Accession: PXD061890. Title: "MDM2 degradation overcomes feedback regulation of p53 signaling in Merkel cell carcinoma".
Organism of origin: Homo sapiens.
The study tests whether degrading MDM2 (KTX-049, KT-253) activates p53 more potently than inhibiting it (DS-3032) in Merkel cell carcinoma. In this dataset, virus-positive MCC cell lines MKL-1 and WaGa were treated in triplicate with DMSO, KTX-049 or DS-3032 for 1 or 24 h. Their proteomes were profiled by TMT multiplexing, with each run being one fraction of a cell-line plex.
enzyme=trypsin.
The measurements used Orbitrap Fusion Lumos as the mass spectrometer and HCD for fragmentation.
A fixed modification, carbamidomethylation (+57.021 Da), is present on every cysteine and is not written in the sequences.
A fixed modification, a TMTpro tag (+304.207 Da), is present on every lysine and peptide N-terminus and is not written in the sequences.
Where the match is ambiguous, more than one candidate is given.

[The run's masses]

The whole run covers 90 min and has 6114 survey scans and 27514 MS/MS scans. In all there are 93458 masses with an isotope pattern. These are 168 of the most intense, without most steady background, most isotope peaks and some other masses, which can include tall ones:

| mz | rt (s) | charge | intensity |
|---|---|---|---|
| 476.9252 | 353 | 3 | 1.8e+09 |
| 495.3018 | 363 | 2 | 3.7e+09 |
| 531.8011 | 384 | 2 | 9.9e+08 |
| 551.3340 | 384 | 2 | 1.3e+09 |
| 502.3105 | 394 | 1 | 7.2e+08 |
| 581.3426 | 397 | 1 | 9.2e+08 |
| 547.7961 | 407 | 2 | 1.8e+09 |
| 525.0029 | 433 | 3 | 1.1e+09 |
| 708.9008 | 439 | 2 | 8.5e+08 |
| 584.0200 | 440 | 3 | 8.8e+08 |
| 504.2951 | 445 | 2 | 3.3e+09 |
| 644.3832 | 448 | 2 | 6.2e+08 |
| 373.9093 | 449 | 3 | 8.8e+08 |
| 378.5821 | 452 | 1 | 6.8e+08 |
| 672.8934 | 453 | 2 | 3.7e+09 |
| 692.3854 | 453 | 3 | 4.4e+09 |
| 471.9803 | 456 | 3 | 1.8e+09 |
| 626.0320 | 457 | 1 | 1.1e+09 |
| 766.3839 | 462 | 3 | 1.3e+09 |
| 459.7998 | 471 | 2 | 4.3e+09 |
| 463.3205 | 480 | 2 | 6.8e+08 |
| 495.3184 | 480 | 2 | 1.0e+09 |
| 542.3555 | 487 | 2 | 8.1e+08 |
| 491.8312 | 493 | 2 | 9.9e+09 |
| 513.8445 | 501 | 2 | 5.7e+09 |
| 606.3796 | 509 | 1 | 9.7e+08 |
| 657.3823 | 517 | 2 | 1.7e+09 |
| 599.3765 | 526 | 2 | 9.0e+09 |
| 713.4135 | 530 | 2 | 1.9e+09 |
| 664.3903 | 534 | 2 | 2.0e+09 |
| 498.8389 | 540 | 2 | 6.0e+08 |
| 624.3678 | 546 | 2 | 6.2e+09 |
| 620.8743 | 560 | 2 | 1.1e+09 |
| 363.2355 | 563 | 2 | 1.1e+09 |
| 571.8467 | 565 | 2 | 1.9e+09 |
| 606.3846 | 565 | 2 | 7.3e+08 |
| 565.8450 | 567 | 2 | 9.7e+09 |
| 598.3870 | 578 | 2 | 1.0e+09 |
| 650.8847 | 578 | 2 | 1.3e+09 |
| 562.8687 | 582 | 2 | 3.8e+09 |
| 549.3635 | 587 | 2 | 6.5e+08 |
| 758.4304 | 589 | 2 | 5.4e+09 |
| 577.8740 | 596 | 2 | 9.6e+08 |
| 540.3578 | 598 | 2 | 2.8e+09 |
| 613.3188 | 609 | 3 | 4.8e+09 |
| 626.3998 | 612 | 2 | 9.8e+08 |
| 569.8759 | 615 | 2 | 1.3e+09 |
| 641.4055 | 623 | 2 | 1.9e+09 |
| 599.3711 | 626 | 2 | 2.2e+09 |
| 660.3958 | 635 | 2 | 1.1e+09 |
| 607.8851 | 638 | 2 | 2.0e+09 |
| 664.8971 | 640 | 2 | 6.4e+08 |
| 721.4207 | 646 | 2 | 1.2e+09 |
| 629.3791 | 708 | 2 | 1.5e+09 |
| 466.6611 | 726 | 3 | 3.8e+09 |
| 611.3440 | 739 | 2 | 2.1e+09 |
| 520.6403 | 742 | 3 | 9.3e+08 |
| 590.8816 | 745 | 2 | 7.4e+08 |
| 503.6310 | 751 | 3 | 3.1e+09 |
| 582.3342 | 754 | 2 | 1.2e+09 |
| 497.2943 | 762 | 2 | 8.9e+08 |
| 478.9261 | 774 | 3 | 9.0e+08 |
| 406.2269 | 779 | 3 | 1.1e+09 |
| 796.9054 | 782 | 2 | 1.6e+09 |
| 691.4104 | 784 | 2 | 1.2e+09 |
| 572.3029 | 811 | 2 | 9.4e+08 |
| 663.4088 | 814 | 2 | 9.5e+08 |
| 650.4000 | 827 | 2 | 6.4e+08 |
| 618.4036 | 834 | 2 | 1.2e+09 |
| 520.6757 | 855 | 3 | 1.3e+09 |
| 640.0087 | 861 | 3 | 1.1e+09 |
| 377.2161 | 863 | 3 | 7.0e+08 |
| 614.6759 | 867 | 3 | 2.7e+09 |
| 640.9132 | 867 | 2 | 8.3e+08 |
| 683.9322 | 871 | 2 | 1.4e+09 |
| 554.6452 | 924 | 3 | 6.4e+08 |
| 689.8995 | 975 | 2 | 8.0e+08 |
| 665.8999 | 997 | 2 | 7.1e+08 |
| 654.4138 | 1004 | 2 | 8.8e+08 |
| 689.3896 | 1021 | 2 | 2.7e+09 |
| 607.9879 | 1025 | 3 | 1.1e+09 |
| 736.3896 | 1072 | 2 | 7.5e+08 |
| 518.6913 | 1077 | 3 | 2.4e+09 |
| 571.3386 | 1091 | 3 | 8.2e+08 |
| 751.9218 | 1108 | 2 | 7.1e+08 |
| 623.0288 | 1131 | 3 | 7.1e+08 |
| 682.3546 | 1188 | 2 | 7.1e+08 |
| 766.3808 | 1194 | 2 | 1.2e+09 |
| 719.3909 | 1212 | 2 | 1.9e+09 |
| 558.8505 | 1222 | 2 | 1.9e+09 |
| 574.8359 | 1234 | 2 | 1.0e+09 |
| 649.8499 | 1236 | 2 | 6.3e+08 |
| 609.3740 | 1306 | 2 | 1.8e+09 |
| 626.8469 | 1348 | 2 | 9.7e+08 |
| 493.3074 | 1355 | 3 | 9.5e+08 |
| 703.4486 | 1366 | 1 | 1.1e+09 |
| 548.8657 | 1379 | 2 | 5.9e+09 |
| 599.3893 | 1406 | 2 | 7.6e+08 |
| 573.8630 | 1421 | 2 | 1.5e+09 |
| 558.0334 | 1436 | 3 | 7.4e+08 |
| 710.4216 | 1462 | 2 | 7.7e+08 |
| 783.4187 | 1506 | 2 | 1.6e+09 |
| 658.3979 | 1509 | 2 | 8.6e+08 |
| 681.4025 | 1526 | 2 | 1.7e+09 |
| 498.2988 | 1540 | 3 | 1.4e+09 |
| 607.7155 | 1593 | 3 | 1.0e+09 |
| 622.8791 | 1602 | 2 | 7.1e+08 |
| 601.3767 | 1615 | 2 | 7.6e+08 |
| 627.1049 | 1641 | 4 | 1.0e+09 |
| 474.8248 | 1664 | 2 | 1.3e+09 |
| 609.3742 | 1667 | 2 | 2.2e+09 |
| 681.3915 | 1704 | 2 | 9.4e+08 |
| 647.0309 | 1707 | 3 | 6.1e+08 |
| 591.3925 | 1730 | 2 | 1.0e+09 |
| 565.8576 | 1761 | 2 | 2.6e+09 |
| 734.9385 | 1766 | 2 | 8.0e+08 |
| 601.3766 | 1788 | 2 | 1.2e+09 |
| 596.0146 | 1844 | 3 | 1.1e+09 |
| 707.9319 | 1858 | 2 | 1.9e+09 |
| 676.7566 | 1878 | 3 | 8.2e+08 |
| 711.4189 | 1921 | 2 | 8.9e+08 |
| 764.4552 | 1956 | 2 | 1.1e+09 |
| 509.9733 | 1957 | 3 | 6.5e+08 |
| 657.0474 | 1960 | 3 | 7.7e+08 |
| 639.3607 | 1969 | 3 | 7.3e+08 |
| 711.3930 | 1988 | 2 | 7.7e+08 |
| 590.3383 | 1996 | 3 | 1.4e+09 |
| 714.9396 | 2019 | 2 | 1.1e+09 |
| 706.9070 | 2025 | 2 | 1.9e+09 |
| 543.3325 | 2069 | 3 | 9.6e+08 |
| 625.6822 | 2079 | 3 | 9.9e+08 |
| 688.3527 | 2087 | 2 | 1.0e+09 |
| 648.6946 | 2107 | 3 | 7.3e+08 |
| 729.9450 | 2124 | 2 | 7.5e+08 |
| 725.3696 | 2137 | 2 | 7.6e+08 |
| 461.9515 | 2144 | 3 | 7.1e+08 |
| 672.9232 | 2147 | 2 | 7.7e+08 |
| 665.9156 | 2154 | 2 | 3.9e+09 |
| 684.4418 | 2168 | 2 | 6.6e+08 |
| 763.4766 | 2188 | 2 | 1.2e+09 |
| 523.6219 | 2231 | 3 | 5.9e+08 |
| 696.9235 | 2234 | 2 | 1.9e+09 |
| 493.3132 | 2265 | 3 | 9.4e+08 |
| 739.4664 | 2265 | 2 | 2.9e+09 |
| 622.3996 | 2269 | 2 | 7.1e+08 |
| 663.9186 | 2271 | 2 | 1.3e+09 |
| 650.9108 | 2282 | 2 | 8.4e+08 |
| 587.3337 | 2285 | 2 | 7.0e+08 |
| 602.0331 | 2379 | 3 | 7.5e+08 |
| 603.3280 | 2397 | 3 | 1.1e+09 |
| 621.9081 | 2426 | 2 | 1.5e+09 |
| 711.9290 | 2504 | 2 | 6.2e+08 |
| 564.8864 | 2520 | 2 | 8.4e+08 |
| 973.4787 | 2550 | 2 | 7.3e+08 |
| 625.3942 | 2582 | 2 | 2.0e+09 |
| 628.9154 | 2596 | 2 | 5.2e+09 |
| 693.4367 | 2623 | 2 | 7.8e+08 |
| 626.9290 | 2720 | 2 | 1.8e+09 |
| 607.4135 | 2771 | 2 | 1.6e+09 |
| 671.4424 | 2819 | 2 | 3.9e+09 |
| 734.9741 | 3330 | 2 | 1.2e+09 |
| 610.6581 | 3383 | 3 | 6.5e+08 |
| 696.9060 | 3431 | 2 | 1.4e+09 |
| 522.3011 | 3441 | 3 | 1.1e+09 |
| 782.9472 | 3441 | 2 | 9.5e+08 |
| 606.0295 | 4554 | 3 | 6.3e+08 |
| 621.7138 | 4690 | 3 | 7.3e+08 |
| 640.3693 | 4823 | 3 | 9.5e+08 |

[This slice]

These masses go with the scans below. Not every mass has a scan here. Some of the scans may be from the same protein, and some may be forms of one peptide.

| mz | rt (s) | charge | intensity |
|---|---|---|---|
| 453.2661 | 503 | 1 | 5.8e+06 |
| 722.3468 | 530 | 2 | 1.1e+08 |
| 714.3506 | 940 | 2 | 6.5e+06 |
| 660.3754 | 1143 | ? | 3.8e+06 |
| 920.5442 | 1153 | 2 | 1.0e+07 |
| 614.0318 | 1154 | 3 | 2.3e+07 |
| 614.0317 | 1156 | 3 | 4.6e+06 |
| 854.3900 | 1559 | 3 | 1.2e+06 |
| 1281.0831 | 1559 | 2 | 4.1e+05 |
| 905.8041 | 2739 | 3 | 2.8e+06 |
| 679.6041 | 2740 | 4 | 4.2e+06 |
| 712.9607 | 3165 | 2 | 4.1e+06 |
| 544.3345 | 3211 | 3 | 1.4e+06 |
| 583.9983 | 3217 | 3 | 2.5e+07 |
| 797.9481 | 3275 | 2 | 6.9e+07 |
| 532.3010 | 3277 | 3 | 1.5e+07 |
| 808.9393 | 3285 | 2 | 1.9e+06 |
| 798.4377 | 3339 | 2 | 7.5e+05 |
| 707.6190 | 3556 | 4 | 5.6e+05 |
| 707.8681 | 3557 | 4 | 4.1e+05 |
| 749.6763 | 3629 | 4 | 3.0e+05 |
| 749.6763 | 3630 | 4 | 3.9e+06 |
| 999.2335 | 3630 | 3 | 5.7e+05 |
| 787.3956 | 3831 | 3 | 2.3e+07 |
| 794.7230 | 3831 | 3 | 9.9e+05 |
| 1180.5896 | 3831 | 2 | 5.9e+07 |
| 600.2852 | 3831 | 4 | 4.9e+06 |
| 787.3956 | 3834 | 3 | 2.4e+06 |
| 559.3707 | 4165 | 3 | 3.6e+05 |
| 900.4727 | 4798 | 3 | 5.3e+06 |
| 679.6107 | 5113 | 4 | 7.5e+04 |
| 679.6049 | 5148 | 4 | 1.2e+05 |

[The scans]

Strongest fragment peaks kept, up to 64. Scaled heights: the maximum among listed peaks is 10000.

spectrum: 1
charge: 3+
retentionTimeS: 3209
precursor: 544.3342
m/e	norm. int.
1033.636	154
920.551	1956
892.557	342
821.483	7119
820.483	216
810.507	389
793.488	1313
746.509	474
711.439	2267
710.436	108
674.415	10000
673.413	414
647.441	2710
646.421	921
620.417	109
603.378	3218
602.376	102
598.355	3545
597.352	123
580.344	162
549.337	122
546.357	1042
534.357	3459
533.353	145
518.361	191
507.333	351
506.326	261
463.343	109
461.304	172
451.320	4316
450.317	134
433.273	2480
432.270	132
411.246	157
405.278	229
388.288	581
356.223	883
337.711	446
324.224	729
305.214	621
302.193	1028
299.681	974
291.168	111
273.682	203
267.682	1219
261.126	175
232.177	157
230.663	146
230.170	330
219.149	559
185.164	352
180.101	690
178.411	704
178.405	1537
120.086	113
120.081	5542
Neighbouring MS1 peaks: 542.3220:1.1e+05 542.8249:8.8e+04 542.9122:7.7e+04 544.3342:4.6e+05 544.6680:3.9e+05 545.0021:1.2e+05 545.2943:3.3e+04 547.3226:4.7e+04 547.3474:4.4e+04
Sequences that fit: {"QIGAFVLM(+15.99)K": "99%"}
Source protein: Stress-70 protein, mitochondrial (HSPA9, P38646)
Ions assigned: 674.415 b4 | 821.483 b5 | 120.081 imm. F | 451.320 y1 | 598.355 y2 | 534.357 y2-CH4SO | 603.378 b3 | 647.441 y3-CH4SO | 433.273 b1 | 711.439 y3 | 920.551 b6 | 793.488 y4-NH3 | 267.682 y2-CH4SO++ | 546.357 b2 | 299.681 y2++ | 646.421 a4 | 356.223 y3++ | 324.224 y3-CH4SO++ | 305.214 tag ion | 746.509 y4-CH4SO | 810.507 y4 | 892.557 a6 | 405.278 a1 | 518.361 a2 | 261.126 int. LM(+15.99) | 580.344 y2-H2O | 1033.636 b7 | 291.168 y2-NH3++

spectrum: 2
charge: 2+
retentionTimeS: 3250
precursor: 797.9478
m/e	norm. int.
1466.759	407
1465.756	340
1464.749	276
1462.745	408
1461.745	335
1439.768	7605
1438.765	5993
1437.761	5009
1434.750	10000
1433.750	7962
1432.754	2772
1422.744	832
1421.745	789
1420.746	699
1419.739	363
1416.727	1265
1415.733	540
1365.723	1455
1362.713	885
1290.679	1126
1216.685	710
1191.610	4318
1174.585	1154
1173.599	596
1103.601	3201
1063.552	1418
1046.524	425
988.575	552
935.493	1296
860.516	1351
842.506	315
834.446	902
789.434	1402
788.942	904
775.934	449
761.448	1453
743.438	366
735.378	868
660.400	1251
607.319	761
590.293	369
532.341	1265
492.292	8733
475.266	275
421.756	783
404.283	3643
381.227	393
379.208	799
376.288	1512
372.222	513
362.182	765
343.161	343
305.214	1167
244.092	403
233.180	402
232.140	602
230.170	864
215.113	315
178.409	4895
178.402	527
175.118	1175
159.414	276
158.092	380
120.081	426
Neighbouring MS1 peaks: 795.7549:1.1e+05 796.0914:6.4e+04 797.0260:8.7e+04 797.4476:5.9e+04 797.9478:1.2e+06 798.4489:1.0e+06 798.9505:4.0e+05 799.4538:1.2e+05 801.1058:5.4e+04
Sequences that fit: {"VQQTVQDLFGR": "99%"}
Source protein: Stress-70 protein, mitochondrial (HSPA9, P38646)
Ions assigned: 492.292 y4 | 1191.610 y10 | 404.283 b1 | 1103.601 b7 | 376.288 a1 | 761.448 b4 | 1063.552 y9 | 789.434 prec-NH3++ | 860.516 b5 | 935.493 y8 | 532.341 b2 | 660.400 b3 | 175.118 y1 | 305.214 tag ion | 1174.585 y10-NH3 | 788.942 prec-H2O++ | 834.446 y7 | 735.378 y6 | 379.208 y3 | 362.182 y3-NH3 | 607.319 y5 | 1216.685 b8 | 232.140 y2 | 1173.599 y10-H2O | 988.575 b6 | 120.081 imm. F | 1046.524 y9-NH3 | 244.092 int. QD | 158.092 y1-NH3 | 590.293 y5-NH3 | 743.438 b4-H2O | 343.161 int. VQD | 215.113 y2-NH3 | 842.506 b5-H2O | 475.266 y4-NH3

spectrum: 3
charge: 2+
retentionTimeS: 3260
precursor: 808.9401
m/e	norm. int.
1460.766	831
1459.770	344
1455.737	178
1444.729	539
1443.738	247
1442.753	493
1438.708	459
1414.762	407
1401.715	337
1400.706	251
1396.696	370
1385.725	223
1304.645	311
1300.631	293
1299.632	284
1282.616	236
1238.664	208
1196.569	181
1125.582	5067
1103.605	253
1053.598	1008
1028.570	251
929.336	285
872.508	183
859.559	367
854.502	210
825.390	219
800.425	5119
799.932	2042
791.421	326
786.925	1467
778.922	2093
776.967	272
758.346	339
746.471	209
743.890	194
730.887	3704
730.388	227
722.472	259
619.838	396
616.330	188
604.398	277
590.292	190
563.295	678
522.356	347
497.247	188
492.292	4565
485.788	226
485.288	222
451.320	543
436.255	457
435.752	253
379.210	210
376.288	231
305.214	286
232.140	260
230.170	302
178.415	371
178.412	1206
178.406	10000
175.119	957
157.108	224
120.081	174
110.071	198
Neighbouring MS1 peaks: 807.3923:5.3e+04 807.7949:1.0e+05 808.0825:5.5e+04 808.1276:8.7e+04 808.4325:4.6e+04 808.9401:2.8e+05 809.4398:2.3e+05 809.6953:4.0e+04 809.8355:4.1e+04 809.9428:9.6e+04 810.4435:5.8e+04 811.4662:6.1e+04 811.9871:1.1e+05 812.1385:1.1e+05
Sequences that fit: unidentified

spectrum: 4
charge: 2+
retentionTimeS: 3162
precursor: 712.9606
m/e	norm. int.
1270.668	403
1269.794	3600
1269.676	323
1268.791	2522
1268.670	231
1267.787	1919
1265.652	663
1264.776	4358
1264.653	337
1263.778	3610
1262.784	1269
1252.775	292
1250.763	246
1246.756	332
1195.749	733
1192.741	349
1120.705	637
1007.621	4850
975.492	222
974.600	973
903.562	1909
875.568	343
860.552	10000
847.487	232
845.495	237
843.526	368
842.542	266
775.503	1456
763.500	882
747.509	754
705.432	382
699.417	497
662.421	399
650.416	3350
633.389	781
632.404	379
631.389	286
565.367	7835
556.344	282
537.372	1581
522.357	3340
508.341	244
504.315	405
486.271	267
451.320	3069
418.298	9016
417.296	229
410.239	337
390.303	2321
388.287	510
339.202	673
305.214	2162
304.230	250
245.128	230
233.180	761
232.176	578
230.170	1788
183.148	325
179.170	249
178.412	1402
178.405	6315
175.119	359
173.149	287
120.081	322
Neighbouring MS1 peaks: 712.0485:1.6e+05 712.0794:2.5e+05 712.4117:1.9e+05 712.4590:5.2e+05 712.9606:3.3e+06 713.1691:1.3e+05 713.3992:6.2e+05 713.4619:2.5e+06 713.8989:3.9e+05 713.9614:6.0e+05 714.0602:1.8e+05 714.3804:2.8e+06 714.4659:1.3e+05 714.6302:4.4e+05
Sequences that fit: {"LFPIQAK": "99%"}
Source protein: Nucleolar RNA helicase 2 (DDX21, Q9NR30)
Ions assigned: 860.552 y5 | 418.298 b1 | 565.367 b2 | 1007.621 y6 | 650.416 y3 | 522.357 y2 | 451.320 y1 | 390.303 a1 | 305.214 tag ion | 903.562 b5 | 537.372 a2 | 775.503 b4 | 974.600 b6 | 763.500 y4 | 633.389 y3-NH3 | 747.509 a4 | 339.202 int. PIQ | 504.315 y6++ | 662.421 b3 | 632.404 y3-H2O | 843.526 y5-NH3 | 875.568 a5 | 410.239 int. PIQA | 120.081 imm. F | 486.271 int. FPIQ | 245.128 int. FP

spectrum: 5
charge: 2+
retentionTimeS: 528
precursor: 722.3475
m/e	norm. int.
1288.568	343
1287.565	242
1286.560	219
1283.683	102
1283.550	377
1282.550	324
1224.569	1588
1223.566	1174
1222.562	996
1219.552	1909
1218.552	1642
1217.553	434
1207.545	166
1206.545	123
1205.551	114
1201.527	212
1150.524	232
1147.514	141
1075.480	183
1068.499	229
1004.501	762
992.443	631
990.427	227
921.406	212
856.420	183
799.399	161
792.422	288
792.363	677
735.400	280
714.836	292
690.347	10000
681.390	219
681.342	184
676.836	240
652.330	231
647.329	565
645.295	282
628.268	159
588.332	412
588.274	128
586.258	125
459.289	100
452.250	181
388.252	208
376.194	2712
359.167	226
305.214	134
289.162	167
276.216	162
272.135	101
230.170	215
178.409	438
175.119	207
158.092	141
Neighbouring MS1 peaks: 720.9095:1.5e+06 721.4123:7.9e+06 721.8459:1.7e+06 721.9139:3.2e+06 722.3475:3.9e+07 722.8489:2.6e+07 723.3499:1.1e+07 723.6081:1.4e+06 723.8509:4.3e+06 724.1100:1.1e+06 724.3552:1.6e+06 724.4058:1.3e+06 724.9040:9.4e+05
Sequences that fit: {"M(+15.99)AEFGPDSGGR": "99%"}
Source protein: YEATS domain-containing protein 4 (YEATS4, O95619)
Ions assigned: 690.347 prec-CH4SO++ | 376.194 y4 | 1004.501 b7-CH4SO | 792.363 y8 | 992.443 y10 | 588.332 b3-CH4SO | 792.422 b5-CH4SO | 645.295 y7 | 735.400 b4-CH4SO | 652.330 b3 | 1068.499 b7 | 359.167 y4-NH3 | 921.406 y9 | 175.119 y1 | 856.420 b5 | 452.250 b1 | 289.162 y3 | 799.399 b4 | 628.268 y7-NH3 | 158.092 y1-NH3 | 305.214 tag ion | 588.274 y6 | 272.135 y3-NH3 | 459.289 b2-CH4SO

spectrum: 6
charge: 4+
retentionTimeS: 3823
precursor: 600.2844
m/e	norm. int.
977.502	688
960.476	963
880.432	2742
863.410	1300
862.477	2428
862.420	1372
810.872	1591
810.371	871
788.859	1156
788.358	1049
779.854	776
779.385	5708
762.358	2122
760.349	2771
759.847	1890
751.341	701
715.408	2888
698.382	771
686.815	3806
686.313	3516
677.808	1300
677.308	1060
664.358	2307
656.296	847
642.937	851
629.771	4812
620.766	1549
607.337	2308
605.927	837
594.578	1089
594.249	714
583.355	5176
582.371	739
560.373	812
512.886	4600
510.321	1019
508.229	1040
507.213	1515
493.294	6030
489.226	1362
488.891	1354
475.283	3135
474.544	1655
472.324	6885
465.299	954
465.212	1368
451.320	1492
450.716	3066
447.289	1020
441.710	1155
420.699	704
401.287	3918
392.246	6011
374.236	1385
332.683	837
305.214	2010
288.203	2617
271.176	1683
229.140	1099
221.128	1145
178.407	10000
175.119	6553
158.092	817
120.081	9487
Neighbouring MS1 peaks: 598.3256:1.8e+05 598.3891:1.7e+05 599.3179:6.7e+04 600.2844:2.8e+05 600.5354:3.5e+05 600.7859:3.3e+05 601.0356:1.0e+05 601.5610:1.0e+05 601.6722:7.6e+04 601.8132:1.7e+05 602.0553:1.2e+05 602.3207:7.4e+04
Sequences that fit: {"STNGDTFLGGEDFDQALLR, carrying a calcium ion in place of two protons (+37.947 Da) at an undetermined site": "90%"}
Source protein: Stress-70 protein, mitochondrial (HSPA9, P38646)
Ions assigned: 120.081 imm. F | 472.324 y4 | 175.119 y1 | 493.294 b2 | 392.246 b1 | 779.385 b5 | 583.355 y5-NH3 | 629.771 y11++ | 401.287 y3 | 686.815 y12++ 13C | 686.313 y12++ | 475.283 b2-H2O | 715.408 y6 | 760.349 y13++ 13C | 880.432 b6 | 288.203 y2 | 862.477 y7 | 607.337 b3 | 664.358 b4 | 762.358 b5-NH3 | 305.214 tag ion | 759.847 y13++ | 271.176 y2-NH3 | 810.872 y14++ 13C | 620.766 y11-H2O++ | 862.420 b6-H2O | 677.808 y12-H2O++ 13C | 863.410 b6-NH3 | 677.308 y12-H2O++ | 508.229 y8++ | 465.299 a2 | 810.371 y14++ | 158.092 y1-NH3 | 698.382 y6-NH3 | 751.341 y13-NH3++

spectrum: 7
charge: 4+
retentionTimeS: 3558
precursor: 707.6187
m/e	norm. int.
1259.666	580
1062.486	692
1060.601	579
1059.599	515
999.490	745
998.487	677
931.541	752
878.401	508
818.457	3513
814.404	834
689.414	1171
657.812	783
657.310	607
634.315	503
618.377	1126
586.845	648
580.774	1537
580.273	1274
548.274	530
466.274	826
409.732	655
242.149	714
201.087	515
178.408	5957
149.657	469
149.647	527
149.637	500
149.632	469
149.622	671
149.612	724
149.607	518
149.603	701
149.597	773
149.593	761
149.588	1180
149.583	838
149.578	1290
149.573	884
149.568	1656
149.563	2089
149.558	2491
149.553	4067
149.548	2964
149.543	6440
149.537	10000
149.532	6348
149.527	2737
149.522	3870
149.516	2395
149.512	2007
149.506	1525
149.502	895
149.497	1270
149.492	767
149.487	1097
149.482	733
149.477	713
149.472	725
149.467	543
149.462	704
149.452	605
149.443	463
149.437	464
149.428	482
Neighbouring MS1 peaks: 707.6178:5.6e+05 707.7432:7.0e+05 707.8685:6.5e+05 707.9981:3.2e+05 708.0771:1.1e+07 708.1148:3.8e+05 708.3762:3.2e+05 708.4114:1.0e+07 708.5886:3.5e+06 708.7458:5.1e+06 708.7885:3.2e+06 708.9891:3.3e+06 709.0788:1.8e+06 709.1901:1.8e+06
Sequences that fit: {"ALEAELQLAAEAPGPPSPM(+15.99)ASATER": "90%"}
Source protein: Ras association domain-containing protein 7 (RASSF7, Q02833)
Ions assigned: 818.457 b5 | 580.774 y11++ 13C | 580.273 y11++ | 689.414 b4 | 618.377 b3 | 814.404 y8-CH4SO | 657.812 y13++ 13C | 931.541 b6 | 999.490 y10-CH4SO 13C | 1062.486 y10 | 998.487 y10-CH4SO | 657.310 y13++ | 1060.601 b7 13C | 548.274 y11-CH4SO++ | 1059.599 b7 | 878.401 y8 | 634.315 y6

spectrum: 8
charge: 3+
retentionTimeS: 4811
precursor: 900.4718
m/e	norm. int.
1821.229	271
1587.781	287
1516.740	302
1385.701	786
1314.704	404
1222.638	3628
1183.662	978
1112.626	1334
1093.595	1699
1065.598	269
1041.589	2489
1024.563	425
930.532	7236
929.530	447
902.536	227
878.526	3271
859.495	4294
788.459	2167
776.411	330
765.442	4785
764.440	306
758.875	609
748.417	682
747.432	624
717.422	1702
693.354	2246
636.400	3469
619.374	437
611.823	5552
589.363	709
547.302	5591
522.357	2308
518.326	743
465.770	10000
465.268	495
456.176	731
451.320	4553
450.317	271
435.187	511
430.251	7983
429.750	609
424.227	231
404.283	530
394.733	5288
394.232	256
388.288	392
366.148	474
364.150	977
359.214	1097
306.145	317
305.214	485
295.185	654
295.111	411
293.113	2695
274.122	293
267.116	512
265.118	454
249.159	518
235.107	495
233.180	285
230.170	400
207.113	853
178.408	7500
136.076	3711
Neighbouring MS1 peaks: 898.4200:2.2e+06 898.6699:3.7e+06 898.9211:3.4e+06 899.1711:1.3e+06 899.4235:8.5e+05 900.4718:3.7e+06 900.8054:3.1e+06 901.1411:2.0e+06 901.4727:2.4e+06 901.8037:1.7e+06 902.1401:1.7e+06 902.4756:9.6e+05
Sequences that fit: {"VNAQAAAYEYMAAYIENAK": "99%"}
Source protein: COP9 signalosome complex subunit 5 (COPS5, Q92905)
Ions assigned: 930.532 b7 | 765.442 y4 | 451.320 y1 | 859.495 b6 | 136.076 imm. Y | 1222.638 b9 | 636.400 y3 | 878.526 y5 | 293.113 int. YE | 1041.589 y6 | 522.357 y2 | 788.459 b5 | 717.422 b4 | 1093.595 b8 | 1112.626 y7 | 1183.662 y8 | 364.150 int. AYE | 207.113 int. AY-CO | 1385.701 b10 | 518.326 b2 | 456.176 int. YEY | 589.363 b3 | 748.417 y4-NH3 | 747.432 y4-H2O | 404.283 b1 | 267.116 int. YM-CO | 435.187 int. AAYE | 235.107 int. AY | 305.214 tag ion | 366.148 int. YMA | 265.118 int. YE-CO | 619.374 y3-NH3 | 1024.563 y6-NH3 | 295.111 int. YM | 1314.704 y9 | 306.145 int. AAY | 1516.740 b11 | 274.122 int. MAA | 1587.781 b12 | 1065.598 a8 | 902.536 a7

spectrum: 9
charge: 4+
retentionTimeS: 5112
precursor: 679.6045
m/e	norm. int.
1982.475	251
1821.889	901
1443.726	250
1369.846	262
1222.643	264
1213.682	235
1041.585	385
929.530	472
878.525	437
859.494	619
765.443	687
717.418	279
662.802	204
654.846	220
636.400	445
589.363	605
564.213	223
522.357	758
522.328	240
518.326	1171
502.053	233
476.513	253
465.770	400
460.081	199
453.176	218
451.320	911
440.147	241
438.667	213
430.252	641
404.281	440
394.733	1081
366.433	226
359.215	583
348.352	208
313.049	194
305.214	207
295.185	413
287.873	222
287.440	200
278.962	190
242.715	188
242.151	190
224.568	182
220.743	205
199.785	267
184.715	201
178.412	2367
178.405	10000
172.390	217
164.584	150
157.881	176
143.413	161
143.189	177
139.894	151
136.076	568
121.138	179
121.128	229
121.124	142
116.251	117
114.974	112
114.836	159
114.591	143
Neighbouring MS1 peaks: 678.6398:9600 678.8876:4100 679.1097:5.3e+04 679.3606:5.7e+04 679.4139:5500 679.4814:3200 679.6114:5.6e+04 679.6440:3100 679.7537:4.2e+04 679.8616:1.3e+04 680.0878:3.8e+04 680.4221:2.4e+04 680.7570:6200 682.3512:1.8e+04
Against scan 8, the neutral mass is about 16.00 Da heavier. Recurring here: scan 8's b6, b9, y1, y2, y3, y4, y5 and y6.
Sequences that fit: {"VNAQAAAYEYM(+15.99)AAYIENAK": "99%"}
Source protein: COP9 signalosome complex subunit 5 (COPS5, Q92905)
Ions assigned: 518.326 b2 | 451.320 y1 | 522.357 y2 | 765.443 y4 | 859.494 b6 | 589.363 b3 | 136.076 imm. Y | 636.400 y3 | 404.281 b1 | 878.525 y5 | 1041.585 y6 | 717.418 b4 | 1222.643 b9 | 440.147 int. EYM(+15.99) | 453.176 int. YM(+15.99)AA | 305.214 tag ion

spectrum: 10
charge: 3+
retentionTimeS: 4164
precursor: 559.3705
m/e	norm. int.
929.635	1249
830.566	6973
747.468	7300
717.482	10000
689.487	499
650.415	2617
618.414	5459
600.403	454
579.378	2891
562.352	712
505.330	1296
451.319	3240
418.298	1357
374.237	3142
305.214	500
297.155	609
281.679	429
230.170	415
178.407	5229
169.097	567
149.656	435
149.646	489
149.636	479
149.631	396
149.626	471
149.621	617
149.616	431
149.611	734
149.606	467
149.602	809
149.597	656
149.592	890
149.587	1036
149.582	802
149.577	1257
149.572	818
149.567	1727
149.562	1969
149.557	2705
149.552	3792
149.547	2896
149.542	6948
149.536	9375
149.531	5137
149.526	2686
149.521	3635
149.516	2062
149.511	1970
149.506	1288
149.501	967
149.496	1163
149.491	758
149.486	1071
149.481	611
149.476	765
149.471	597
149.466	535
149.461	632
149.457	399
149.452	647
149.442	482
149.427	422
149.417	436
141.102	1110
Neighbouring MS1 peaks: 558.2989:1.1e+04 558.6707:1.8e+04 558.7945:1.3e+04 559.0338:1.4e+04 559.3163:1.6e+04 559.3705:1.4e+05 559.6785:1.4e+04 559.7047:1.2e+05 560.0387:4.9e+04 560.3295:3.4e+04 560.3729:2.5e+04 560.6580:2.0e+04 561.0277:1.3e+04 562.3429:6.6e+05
Sequences that fit: {"LSLVLVPAQK": "99%"}
Source protein: CUB domain-containing protein 1 (CDCP1, Q9H5V8)
Ions assigned: 717.482 b4 | 747.468 y4 | 830.566 b5 | 618.414 b3 | 451.319 y1 | 374.237 y4++ | 579.378 y2 | 650.415 y3 | 418.298 b1 | 505.330 b2 | 929.635 b6 | 562.352 y2-NH3 | 297.155 int. PAQ | 305.214 tag ion | 689.487 a4 | 600.403 b3-H2O | 281.679 y2-NH3++

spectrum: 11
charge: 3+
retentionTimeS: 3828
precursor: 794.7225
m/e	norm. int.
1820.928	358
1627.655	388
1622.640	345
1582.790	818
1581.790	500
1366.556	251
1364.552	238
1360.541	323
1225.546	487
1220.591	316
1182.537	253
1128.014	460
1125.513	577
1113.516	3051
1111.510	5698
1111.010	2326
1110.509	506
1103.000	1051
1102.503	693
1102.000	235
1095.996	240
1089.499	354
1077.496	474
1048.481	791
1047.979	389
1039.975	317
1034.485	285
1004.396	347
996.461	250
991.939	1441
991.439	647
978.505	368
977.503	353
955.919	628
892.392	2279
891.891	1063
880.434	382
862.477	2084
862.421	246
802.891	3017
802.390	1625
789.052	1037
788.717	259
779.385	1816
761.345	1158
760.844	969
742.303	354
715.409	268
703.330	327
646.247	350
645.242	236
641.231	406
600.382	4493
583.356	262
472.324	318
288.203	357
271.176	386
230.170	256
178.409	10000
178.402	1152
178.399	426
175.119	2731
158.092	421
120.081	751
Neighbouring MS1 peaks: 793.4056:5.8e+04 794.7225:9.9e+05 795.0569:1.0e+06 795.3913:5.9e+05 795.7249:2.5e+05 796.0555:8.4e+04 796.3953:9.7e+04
Compared with scan 6, the neutral mass is about 15.96 Da lighter. Shared peaks include that scan's b5, b6, y1, y2, y4, y6 and y7. Shifted by that mass, divided by the ion's charge: that scan's y14++ to 802.390.
Sequences that fit: {"STNGDTFLGGEDFDQALLR with a sodium ion in place of a proton (+21.982 Da) (unlocalised)": "90%"}
Source protein: Stress-70 protein, mitochondrial (HSPA9, P38646)
Ions assigned: 1111.510 y9-NH3 | 600.382 y5 | 802.891 y14++ 13C | 175.119 y1 | 862.477 y7 | 779.385 b5 | 802.390 y14++ | 789.052 prec-NH3+++ | 120.081 imm. F | 1110.509 y9-H2O | 1225.546 y11-NH3 | 158.092 y1-NH3 | 271.176 y2-NH3 | 880.434 b6 | 978.505 y8 13C | 288.203 y2 | 977.503 y8 | 472.324 y4 | 715.409 y6 | 583.356 y5-NH3 | 788.717 prec-H2O+++ | 862.421 b6-H2O

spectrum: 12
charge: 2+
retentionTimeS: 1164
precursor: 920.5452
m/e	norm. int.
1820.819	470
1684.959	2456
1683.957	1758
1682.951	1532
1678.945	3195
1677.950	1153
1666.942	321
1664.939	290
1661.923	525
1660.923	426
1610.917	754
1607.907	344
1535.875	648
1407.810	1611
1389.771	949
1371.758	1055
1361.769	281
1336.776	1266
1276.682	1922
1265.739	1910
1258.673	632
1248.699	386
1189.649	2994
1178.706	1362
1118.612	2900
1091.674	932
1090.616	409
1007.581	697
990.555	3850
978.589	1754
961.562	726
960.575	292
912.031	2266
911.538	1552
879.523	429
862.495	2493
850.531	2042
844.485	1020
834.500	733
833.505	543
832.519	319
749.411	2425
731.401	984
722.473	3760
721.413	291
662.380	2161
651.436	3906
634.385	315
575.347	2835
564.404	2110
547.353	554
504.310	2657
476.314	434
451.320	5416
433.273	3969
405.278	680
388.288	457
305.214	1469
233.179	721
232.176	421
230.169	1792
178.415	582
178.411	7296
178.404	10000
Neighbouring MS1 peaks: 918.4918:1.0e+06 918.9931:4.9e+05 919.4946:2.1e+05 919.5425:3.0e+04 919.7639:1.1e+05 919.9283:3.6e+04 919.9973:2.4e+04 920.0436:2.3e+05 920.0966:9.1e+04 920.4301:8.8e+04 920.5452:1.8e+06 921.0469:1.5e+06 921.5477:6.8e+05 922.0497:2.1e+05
Sequences that fit: {"QAASSLQQASLK": "99%"}
Source protein: Stress-70 protein, mitochondrial (HSPA9, P38646)
Ions assigned: 451.320 y1 | 433.273 b1 | 651.436 y3 | 990.555 b7 | 722.473 y4 | 1189.649 b9 | 1118.612 b8 | 575.347 b3 | 504.310 b2 | 862.495 b6 | 749.411 b5 | 912.031 prec-NH3++ | 662.380 b4 | 564.404 y2 | 850.531 y5 | 1276.682 b10 | 1265.739 y9 | 978.589 y6 | 1407.810 y11 | 911.538 prec-H2O++ | 305.214 tag ion | 1178.706 y8 | 1336.776 y10 | 1371.758 b11-H2O | 844.485 b6-H2O | 731.401 b5-H2O | 1389.771 b11 | 1091.674 y7 | 834.500 a6 | 961.562 y6-NH3 | 405.278 a1 | 1258.673 b10-H2O | 547.353 a3 | 833.505 y5-NH3 | 476.314 a2 | 1090.616 a8 | 832.519 y5-H2O | 634.385 a4 | 960.575 y6-H2O | 721.413 a5 | 1361.769 a11

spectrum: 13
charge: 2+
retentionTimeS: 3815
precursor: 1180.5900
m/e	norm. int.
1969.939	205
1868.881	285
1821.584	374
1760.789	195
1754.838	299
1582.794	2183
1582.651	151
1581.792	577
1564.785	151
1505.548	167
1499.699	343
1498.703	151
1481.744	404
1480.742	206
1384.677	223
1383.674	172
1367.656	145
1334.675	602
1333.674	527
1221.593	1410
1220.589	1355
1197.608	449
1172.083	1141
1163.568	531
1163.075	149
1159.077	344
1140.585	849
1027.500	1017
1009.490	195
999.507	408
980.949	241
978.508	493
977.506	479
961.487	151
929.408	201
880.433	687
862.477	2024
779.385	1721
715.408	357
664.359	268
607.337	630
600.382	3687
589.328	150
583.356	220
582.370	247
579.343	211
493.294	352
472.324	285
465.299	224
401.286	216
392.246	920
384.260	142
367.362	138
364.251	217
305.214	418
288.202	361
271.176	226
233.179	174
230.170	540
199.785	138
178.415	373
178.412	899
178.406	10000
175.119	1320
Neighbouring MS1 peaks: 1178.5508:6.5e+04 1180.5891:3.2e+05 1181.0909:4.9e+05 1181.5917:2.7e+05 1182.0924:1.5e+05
Compared with scan 11, the neutral mass is about 21.98 Da lighter. Recurring here: that scan's b6, y1, y2, y4, y5, y6, y7 and y8.
Sequences that fit: {"STNGDTFLGGEDFDQALLR": "99%"}
Source protein: Stress-70 protein, mitochondrial (HSPA9, P38646)
Ions assigned: 600.382 y5 | 862.477 y7 | 779.385 b5 | 1221.593 y11 13C | 1220.589 y11 | 175.119 y1 | 1172.083 prec-NH3++ | 1027.500 b7 | 392.246 b1 | 1140.585 b8 | 880.433 b6 | 607.337 b3 | 1334.675 y12 13C | 1581.792 y14 | 1163.568 y10 | 1333.674 y12 | 978.508 y8 13C | 977.506 y8 | 1197.608 b9 | 305.214 tag ion | 999.507 a7 | 288.202 y2 | 715.408 y6 | 493.294 b2 | 472.324 y4 | 664.359 b4 | 271.176 y2-NH3 | 465.299 a2 | 1384.677 b11 13C | 583.356 y5-NH3 | 364.251 a1 | 401.286 y3 | 579.343 a3 | 1480.742 y13 | 1009.490 b7-H2O | 1760.789 b14 | 1383.674 b11 | 1498.703 b12 | 589.328 b3-H2O | 384.260 y3-NH3

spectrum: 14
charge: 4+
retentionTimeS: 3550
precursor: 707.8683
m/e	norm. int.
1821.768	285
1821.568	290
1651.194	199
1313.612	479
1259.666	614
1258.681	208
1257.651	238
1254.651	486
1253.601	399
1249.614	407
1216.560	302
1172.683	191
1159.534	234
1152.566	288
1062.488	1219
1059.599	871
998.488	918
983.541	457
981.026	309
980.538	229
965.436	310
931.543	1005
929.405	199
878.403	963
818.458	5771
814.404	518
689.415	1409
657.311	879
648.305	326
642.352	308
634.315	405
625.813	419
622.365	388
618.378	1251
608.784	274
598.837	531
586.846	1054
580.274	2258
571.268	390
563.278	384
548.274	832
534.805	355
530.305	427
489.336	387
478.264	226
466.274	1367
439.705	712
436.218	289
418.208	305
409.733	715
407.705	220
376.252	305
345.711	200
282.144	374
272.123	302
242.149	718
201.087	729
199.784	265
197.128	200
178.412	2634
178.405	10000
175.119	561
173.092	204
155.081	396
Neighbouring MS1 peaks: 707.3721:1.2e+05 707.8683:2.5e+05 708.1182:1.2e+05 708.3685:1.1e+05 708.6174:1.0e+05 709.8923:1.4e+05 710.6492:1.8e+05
Sequences that fit: {"ALEAELQLAAEAPGPPSPM(+15.99)ASATER selected as M+1": "98%"}
Source protein: Ras association domain-containing protein 7 (RASSF7, Q02833)
Ions assigned: 818.458 b5 | 580.274 y11++ | 689.415 b4 | 618.378 b3 | 1062.488 y10 | 931.543 b6 | 878.403 y8 | 998.488 y10-CH4SO | 657.311 y13++ | 1059.599 b7 | 548.274 y11-CH4SO++ | 201.087 int. EA | 242.149 int. LQ | 439.705 y8++ | 175.119 y1 | 814.404 y8-CH4SO | 1313.612 y13 | 1249.614 y13-CH4SO | 634.315 y6 | 155.081 int. PG | 571.268 y11-H2O++ | 489.336 b2 | 563.278 y5 | 282.144 y5++ | 648.305 y13-H2O++ | 965.436 y9 | 376.252 b1 | 272.123 int. AAE | 1216.560 y12 | 436.218 int. PGPPS | 1152.566 y12-CH4SO | 608.784 y12++ | 1159.534 y11 | 407.705 y8-CH4SO++ | 173.092 int. AT | 1172.683 b8

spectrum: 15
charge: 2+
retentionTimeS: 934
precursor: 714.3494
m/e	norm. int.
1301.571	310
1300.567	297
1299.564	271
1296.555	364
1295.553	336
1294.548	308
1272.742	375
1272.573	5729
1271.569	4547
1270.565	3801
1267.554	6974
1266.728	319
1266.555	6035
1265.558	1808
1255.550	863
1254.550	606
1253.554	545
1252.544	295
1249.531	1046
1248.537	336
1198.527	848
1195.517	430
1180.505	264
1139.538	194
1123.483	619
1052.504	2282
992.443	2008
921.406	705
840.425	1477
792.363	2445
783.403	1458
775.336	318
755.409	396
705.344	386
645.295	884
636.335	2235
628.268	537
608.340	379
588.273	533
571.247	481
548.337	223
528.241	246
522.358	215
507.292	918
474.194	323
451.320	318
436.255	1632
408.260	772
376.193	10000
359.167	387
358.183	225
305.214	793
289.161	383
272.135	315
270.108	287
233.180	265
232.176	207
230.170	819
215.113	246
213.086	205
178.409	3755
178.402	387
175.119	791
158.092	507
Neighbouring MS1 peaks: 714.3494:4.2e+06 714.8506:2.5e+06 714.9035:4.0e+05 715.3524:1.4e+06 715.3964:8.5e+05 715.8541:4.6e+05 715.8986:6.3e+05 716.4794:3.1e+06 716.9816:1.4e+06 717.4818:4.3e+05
Against scan 5, the neutral mass is about 16.00 Da lighter. Shared peaks include that scan's y1, y3, y4, y6, y7, y8, y9 and y10. Shifted by that mass: scan 5's b1 to 436.255, b3 to 636.335, b4 to 783.403, b5 to 840.425, b7 to 1052.504.
Sequences that fit: {"MAEFGPDSGGR": "99%"}
Source protein: YEATS domain-containing protein 4 (YEATS4, O95619)
Ions assigned: 376.193 y4 | 792.363 y8 | 1052.504 b7 | 636.335 b3 | 992.443 y10 | 436.255 b1 | 840.425 b5 | 783.403 b4 | 507.292 b2 | 645.295 y7 | 305.214 tag ion | 175.119 y1 | 408.260 a1 | 921.406 y9 | 628.268 y7-NH3 | 588.273 y6 | 158.092 y1-NH3 | 571.247 y6-NH3 | 755.409 a4 | 359.167 y4-NH3 | 705.344 prec-H2O++ | 289.161 y3 | 608.340 a3 | 474.194 y5-NH3 | 775.336 y8-NH3 | 272.135 y3-NH3 | 270.108 int. GPD | 215.113 y2-NH3 | 358.183 y4-H2O | 213.086 int. PD | 1139.538 b8

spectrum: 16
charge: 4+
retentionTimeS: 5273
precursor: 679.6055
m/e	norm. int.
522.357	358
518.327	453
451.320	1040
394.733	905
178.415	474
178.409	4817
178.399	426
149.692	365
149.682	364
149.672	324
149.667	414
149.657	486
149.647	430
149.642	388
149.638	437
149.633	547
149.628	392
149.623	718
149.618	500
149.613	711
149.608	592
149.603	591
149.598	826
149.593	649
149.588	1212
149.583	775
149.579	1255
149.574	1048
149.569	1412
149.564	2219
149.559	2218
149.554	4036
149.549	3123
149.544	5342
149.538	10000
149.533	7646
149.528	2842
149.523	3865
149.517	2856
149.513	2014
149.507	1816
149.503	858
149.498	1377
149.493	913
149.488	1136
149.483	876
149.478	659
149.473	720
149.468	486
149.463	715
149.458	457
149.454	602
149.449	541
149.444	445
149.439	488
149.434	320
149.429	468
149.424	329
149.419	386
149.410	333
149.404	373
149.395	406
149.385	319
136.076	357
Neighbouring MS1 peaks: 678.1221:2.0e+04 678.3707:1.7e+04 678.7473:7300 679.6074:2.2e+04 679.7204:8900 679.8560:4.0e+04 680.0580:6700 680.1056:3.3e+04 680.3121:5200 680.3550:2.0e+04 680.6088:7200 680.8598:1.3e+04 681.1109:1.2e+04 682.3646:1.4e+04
Same precursor as scan 9, but 3 min later. Recurring here: that scan's b2, y1 and y2.
Sequences that fit: {"VNAQAAAYEYM(+15.99)AAYIENAK": "60%"}
Source protein: COP9 signalosome complex subunit 5 (COPS5, Q92905), if the peptide is right
Ions assigned: 451.320 y1 | 518.327 b2 | 522.357 y2 | 136.076 imm. Y

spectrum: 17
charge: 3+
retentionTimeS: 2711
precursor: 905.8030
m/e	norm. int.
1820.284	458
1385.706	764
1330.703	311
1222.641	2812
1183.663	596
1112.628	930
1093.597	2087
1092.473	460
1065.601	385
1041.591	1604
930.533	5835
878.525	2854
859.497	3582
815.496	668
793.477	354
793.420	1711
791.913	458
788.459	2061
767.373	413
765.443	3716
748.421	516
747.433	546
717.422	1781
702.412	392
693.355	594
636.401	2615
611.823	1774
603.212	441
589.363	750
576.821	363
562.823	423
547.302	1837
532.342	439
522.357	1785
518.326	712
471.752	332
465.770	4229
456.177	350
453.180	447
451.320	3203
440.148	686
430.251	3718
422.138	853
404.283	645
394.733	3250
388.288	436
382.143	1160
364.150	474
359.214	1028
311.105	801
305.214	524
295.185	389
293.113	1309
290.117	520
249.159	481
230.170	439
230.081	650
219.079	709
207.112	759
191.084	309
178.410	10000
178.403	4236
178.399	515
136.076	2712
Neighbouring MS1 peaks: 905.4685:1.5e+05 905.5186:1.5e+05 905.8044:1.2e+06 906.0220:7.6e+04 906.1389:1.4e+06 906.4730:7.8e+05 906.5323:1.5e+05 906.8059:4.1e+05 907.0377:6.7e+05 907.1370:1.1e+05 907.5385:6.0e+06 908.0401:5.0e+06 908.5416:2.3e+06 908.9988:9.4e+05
Same neutral mass as scan 9, at another charge, but 40 min earlier. Recurring here: that scan's b6, b9, y1, y2, y3, y4, y5 and y6.
Sequences that fit: {"VNAQAAAYEYM(+15.99)AAYIENAK": "99%"}
Source protein: COP9 signalosome complex subunit 5 (COPS5, Q92905)
Ions assigned: 930.533 b7 | 765.443 y4 | 859.497 b6 | 451.320 y1 | 878.525 y5 | 1222.641 b9 | 136.076 imm. Y | 636.401 y3 | 1093.597 b8 | 788.459 b5 | 522.357 y2 | 717.422 b4 | 1041.591 y6 | 293.113 int. YE | 382.143 int. YM(+15.99)A | 1112.628 y7 | 422.138 int. EYM(+15.99)-H2O | 311.105 int. YM(+15.99) | 1385.706 b10 | 589.363 b3 | 518.326 b2 | 219.079 int. M(+15.99)A | 440.148 int. EYM(+15.99) | 404.283 b1 | 1183.663 y8 | 747.433 y4-H2O | 305.214 tag ion | 290.117 int. M(+15.99)AA | 748.421 y4-NH3 | 364.150 int. AYE | 453.180 int. YM(+15.99)AA | 603.212 int. YEYM(+15.99) | 1065.601 a8 | 456.177 int. YEY | 1330.703 y9 | 191.084 int. M(+15.99)A-CO

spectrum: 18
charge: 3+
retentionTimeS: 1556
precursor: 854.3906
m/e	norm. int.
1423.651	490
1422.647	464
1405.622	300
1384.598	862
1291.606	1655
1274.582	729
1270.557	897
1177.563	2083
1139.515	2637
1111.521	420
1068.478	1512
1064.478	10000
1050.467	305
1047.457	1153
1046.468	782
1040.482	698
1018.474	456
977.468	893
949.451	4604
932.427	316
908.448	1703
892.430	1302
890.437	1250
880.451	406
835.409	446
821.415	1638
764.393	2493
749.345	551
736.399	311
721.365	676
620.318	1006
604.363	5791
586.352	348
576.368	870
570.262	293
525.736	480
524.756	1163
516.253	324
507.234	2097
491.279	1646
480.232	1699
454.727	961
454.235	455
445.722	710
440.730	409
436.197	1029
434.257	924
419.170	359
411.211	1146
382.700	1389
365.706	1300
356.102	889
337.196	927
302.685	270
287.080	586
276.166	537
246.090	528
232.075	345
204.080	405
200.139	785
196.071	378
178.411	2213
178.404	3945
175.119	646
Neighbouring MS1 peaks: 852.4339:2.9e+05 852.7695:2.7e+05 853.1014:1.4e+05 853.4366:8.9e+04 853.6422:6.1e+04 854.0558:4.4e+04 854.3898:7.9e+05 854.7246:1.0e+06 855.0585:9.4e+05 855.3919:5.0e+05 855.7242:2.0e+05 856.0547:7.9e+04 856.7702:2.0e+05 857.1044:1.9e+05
Sequences that fit: {"EGICGSCAMNIN(+0.98)GGNTLACTR": "99%"}
Source protein: Succinate dehydrogenase [ubiquinone] iron-sulfur subunit, mitochondrial (SDHB, P21912)
Ions assigned: 1064.478 y10 | 604.363 b3 | 949.451 y9 | 1139.515 b8 | 764.393 b4 | 507.234 y4 | 1177.563 y11 | 908.448 b6 | 1291.606 y12 | 491.279 b2 | 821.415 b5 | 1068.478 b7 | 892.430 y8 | 890.437 b6-H2O | 1047.457 y10-NH3 | 436.197 y3 | 620.318 y5 | 434.257 b1 | 1270.557 b9 | 576.368 a3 | 1384.598 b10 | 1046.468 y10-H2O | 1274.582 y12-NH3 | 1040.482 a7 | 721.365 y6 | 175.119 y1 | 276.166 y2 | 246.090 int. MN | 1423.651 y13 13C | 1422.647 y13 | 835.409 y7 | 1111.521 a8 | 880.451 a6 | 204.080 int. CA-CO | 419.170 y3-NH3 | 586.352 b3-H2O | 232.075 int. CA | 932.427 y9-NH3 | 736.399 a4 | 1050.467 b7-H2O | 1405.622 y13-NH3

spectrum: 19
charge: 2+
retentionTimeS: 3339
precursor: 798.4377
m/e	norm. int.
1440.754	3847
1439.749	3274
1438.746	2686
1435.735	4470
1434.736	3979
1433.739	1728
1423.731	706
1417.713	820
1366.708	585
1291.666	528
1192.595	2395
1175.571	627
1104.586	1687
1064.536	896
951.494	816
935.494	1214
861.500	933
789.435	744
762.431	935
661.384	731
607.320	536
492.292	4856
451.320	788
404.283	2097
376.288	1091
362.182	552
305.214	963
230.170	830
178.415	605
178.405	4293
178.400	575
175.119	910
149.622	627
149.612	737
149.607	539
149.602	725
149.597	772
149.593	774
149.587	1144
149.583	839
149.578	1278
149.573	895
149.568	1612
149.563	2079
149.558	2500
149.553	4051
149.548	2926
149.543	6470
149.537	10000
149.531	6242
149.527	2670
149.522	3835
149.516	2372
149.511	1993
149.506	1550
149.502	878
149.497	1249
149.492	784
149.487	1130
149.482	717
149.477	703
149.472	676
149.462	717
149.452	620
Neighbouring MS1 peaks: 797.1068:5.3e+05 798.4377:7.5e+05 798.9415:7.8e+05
Against scan 2, this peptide measures about 0.98 Da heavier. Recurring here: scan 2's b1, y1, y4, y5 and y8. Shifted by that mass: scan 2's b3 to 661.384, b4 to 762.431, b5 to 861.500, b7 to 1104.586, y9 to 1064.536.
Sequences that fit: {"VQQ(+0.98)TVQDLFGR": "98%"}
Source protein: Stress-70 protein, mitochondrial (HSPA9, P38646)
Ions assigned: 492.292 y4 | 1192.595 y10 | 404.283 b1 | 1104.586 b7 | 935.494 y8 | 376.288 a1 | 305.214 tag ion | 762.431 b4 | 861.500 b5 | 175.119 y1 | 1064.536 y9 | 789.435 prec-H2O++ | 661.384 b3 | 1175.571 y10-NH3 | 362.182 y3-NH3 | 607.320 y5

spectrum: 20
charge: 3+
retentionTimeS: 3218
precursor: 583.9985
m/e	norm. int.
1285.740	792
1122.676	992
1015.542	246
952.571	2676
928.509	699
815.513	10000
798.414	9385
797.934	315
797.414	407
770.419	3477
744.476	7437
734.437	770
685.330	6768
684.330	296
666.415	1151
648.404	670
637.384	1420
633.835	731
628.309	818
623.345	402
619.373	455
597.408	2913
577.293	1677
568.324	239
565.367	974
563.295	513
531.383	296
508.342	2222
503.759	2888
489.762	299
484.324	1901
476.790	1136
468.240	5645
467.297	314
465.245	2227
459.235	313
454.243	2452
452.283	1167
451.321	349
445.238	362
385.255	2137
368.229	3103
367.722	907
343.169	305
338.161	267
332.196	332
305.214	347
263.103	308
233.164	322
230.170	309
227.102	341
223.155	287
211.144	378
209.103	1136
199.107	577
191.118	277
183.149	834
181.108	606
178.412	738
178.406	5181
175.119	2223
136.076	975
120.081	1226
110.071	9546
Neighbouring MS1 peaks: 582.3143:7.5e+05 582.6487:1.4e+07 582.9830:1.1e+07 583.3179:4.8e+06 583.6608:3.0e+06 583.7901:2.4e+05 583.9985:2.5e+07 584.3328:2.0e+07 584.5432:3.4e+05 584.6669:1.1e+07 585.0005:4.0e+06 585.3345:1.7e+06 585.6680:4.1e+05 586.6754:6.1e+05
Sequences that fit: {"CYGLHAFIVPIR": "99%"}
Source protein: Peroxisomal acyl-coenzyme A oxidase 1 (ACOX1, Q15067)
Ions assigned: 815.513 y7 | 110.071 imm. H | 798.414 b4 | 744.476 y6 | 685.330 b3 | 468.240 b5++ | 770.419 a4 | 368.229 y3-NH3 | 597.408 y5 | 503.759 b6++ | 952.571 y8 | 465.245 b1 | 175.119 y1 | 385.255 y3 | 484.324 y4 | 577.293 b7++ | 120.081 imm. F | 476.790 y8++ | 209.103 int. HA | 1122.676 y10 | 136.076 imm. Y | 183.149 int. PI-CO | 628.309 b2 | 1285.740 y11 | 633.835 b8++ | 181.108 int. HA-CO | 211.144 int. PI | 305.214 tag ion | 332.196 int. AFI | 467.297 y4-NH3 | 459.235 b5-H2O++

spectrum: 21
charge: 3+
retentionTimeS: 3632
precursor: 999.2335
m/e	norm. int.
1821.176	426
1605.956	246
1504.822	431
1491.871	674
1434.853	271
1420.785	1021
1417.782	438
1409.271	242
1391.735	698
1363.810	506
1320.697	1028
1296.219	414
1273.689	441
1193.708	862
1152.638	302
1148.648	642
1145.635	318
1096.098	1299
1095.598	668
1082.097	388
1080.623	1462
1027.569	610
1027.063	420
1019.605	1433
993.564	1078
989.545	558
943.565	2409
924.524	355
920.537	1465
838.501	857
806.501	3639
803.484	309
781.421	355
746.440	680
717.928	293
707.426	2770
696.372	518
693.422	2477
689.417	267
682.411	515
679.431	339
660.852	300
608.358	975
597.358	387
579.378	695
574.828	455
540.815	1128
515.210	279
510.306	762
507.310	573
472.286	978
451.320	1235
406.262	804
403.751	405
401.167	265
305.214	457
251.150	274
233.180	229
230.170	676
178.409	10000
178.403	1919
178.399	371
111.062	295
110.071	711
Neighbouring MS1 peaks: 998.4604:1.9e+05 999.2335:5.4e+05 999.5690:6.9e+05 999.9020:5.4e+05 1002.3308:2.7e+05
Sequences that fit: {"TTTVVNVEGDALGAGILHHLNQK": "99%"}
Source protein: Neutral amino acid transporter A (SLC1A4, P43007)
Ions assigned: 806.501 b5 | 707.426 b4 | 693.422 y3 | 943.565 y5 | 920.537 b6 | 1080.623 y6 | 1019.605 b7 | 1096.098 b19++ 13C | 451.320 y1 | 540.815 y6++ | 993.564 prec-NH3+++ | 1320.697 b10 | 472.286 y5++ | 608.358 b3 | 1193.708 y7 | 838.501 y13++ | 406.262 b1 | 110.071 imm. H | 1391.735 b11 | 579.378 y2 | 746.440 y11++ | 1491.871 y11 | 1095.598 b19++ | 1148.648 b8 | 1027.569 b18++ 13C | 507.310 b2 | 682.411 y9++ | 1363.810 y9 | 305.214 tag ion | 1504.822 b12 | 1027.063 b18++ | 597.358 y7++ | 924.524 y15++ | 679.431 a4 | 717.928 y10++ | 251.150 int. LH | 1434.853 y10 | 689.417 b4-H2O | 401.167 int. VEGD

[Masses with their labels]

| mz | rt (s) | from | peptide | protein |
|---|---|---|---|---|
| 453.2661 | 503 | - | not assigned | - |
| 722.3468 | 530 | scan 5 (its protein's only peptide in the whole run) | M(+15.99)AEFGPDSGGR | YEATS4 (rests on one peptide) |
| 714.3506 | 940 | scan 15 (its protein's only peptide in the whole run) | MAEFGPDSGGR | YEATS4 (rests on one peptide) |
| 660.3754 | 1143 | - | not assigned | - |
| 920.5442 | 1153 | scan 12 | QAASSLQQASLK | HSPA9 |
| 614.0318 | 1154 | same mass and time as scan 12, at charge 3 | QAASSLQQASLK | HSPA9 |
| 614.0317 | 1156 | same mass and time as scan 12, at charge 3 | QAASSLQQASLK | HSPA9 |
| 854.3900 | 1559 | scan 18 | EGICGSCAMNIN(+0.98)GGNTLACTR | SDHB |
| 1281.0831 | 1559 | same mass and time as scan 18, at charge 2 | EGICGSCAMNIN(+0.98)GGNTLACTR | SDHB |
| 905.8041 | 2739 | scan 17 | VNAQAAAYEYM(+15.99)AAYIENAK | COPS5 |
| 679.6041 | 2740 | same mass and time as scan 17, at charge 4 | VNAQAAAYEYM(+15.99)AAYIENAK | COPS5 |
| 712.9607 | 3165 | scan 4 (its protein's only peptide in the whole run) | LFPIQAK | DDX21 (rests on one peptide) |
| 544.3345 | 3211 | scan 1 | QIGAFVLM(+15.99)K | HSPA9 |
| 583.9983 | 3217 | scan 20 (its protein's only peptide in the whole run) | CYGLHAFIVPIR | ACOX1 (rests on one peptide) |
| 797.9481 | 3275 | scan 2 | VQQTVQDLFGR | HSPA9 |
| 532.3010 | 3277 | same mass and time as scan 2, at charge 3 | VQQTVQDLFGR | HSPA9 |
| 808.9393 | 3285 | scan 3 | not assigned | - |
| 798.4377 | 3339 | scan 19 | VQQ(+0.98)TVQDLFGR | HSPA9 |
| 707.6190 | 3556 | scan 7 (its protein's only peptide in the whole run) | ALEAELQLAAEAPGPPSPM(+15.99)ASATER | RASSF7 (rests on one peptide) |
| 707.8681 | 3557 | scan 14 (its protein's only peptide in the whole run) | ALEAELQLAAEAPGPPSPM(+15.99)ASATER selected as M+1 | RASSF7 (rests on one peptide) |
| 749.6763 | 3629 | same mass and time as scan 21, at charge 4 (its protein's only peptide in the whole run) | TTTVVNVEGDALGAGILHHLNQK | SLC1A4 (rests on one peptide) |
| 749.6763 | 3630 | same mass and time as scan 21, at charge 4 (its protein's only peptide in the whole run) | TTTVVNVEGDALGAGILHHLNQK | SLC1A4 (rests on one peptide) |
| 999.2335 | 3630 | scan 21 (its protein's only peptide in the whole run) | TTTVVNVEGDALGAGILHHLNQK | SLC1A4 (rests on one peptide) |
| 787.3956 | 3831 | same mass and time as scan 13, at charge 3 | STNGDTFLGGEDFDQALLR | HSPA9 |
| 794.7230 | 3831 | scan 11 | STNGDTFLGGEDFDQALLR and a sodium ion in place of a proton (+21.982 Da), position not fixed by the fragments | HSPA9 |
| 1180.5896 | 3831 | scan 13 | STNGDTFLGGEDFDQALLR | HSPA9 |
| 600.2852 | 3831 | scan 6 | STNGDTFLGGEDFDQALLR + a calcium ion in place of two protons (+37.947 Da) (site open) | HSPA9 |
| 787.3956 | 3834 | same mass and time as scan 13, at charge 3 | STNGDTFLGGEDFDQALLR | HSPA9 |
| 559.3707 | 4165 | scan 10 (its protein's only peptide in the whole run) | LSLVLVPAQK | CDCP1 (rests on one peptide) |
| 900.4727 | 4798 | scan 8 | VNAQAAAYEYMAAYIENAK | COPS5 |
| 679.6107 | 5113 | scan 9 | VNAQAAAYEYM(+15.99)AAYIENAK | COPS5 |
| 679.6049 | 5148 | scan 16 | VNAQAAAYEYM(+15.99)AAYIENAK (uncertain) | COPS5, if the peptide is right |

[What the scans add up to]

- Scans 1, 2, 6, 11, 12, 13 and 19: 4 peptides of Stress-70 protein, mitochondrial (HSPA9, P38646). These scans cover residues 165-173, 266-284, 395-405 and 635-646 of its 679 residues.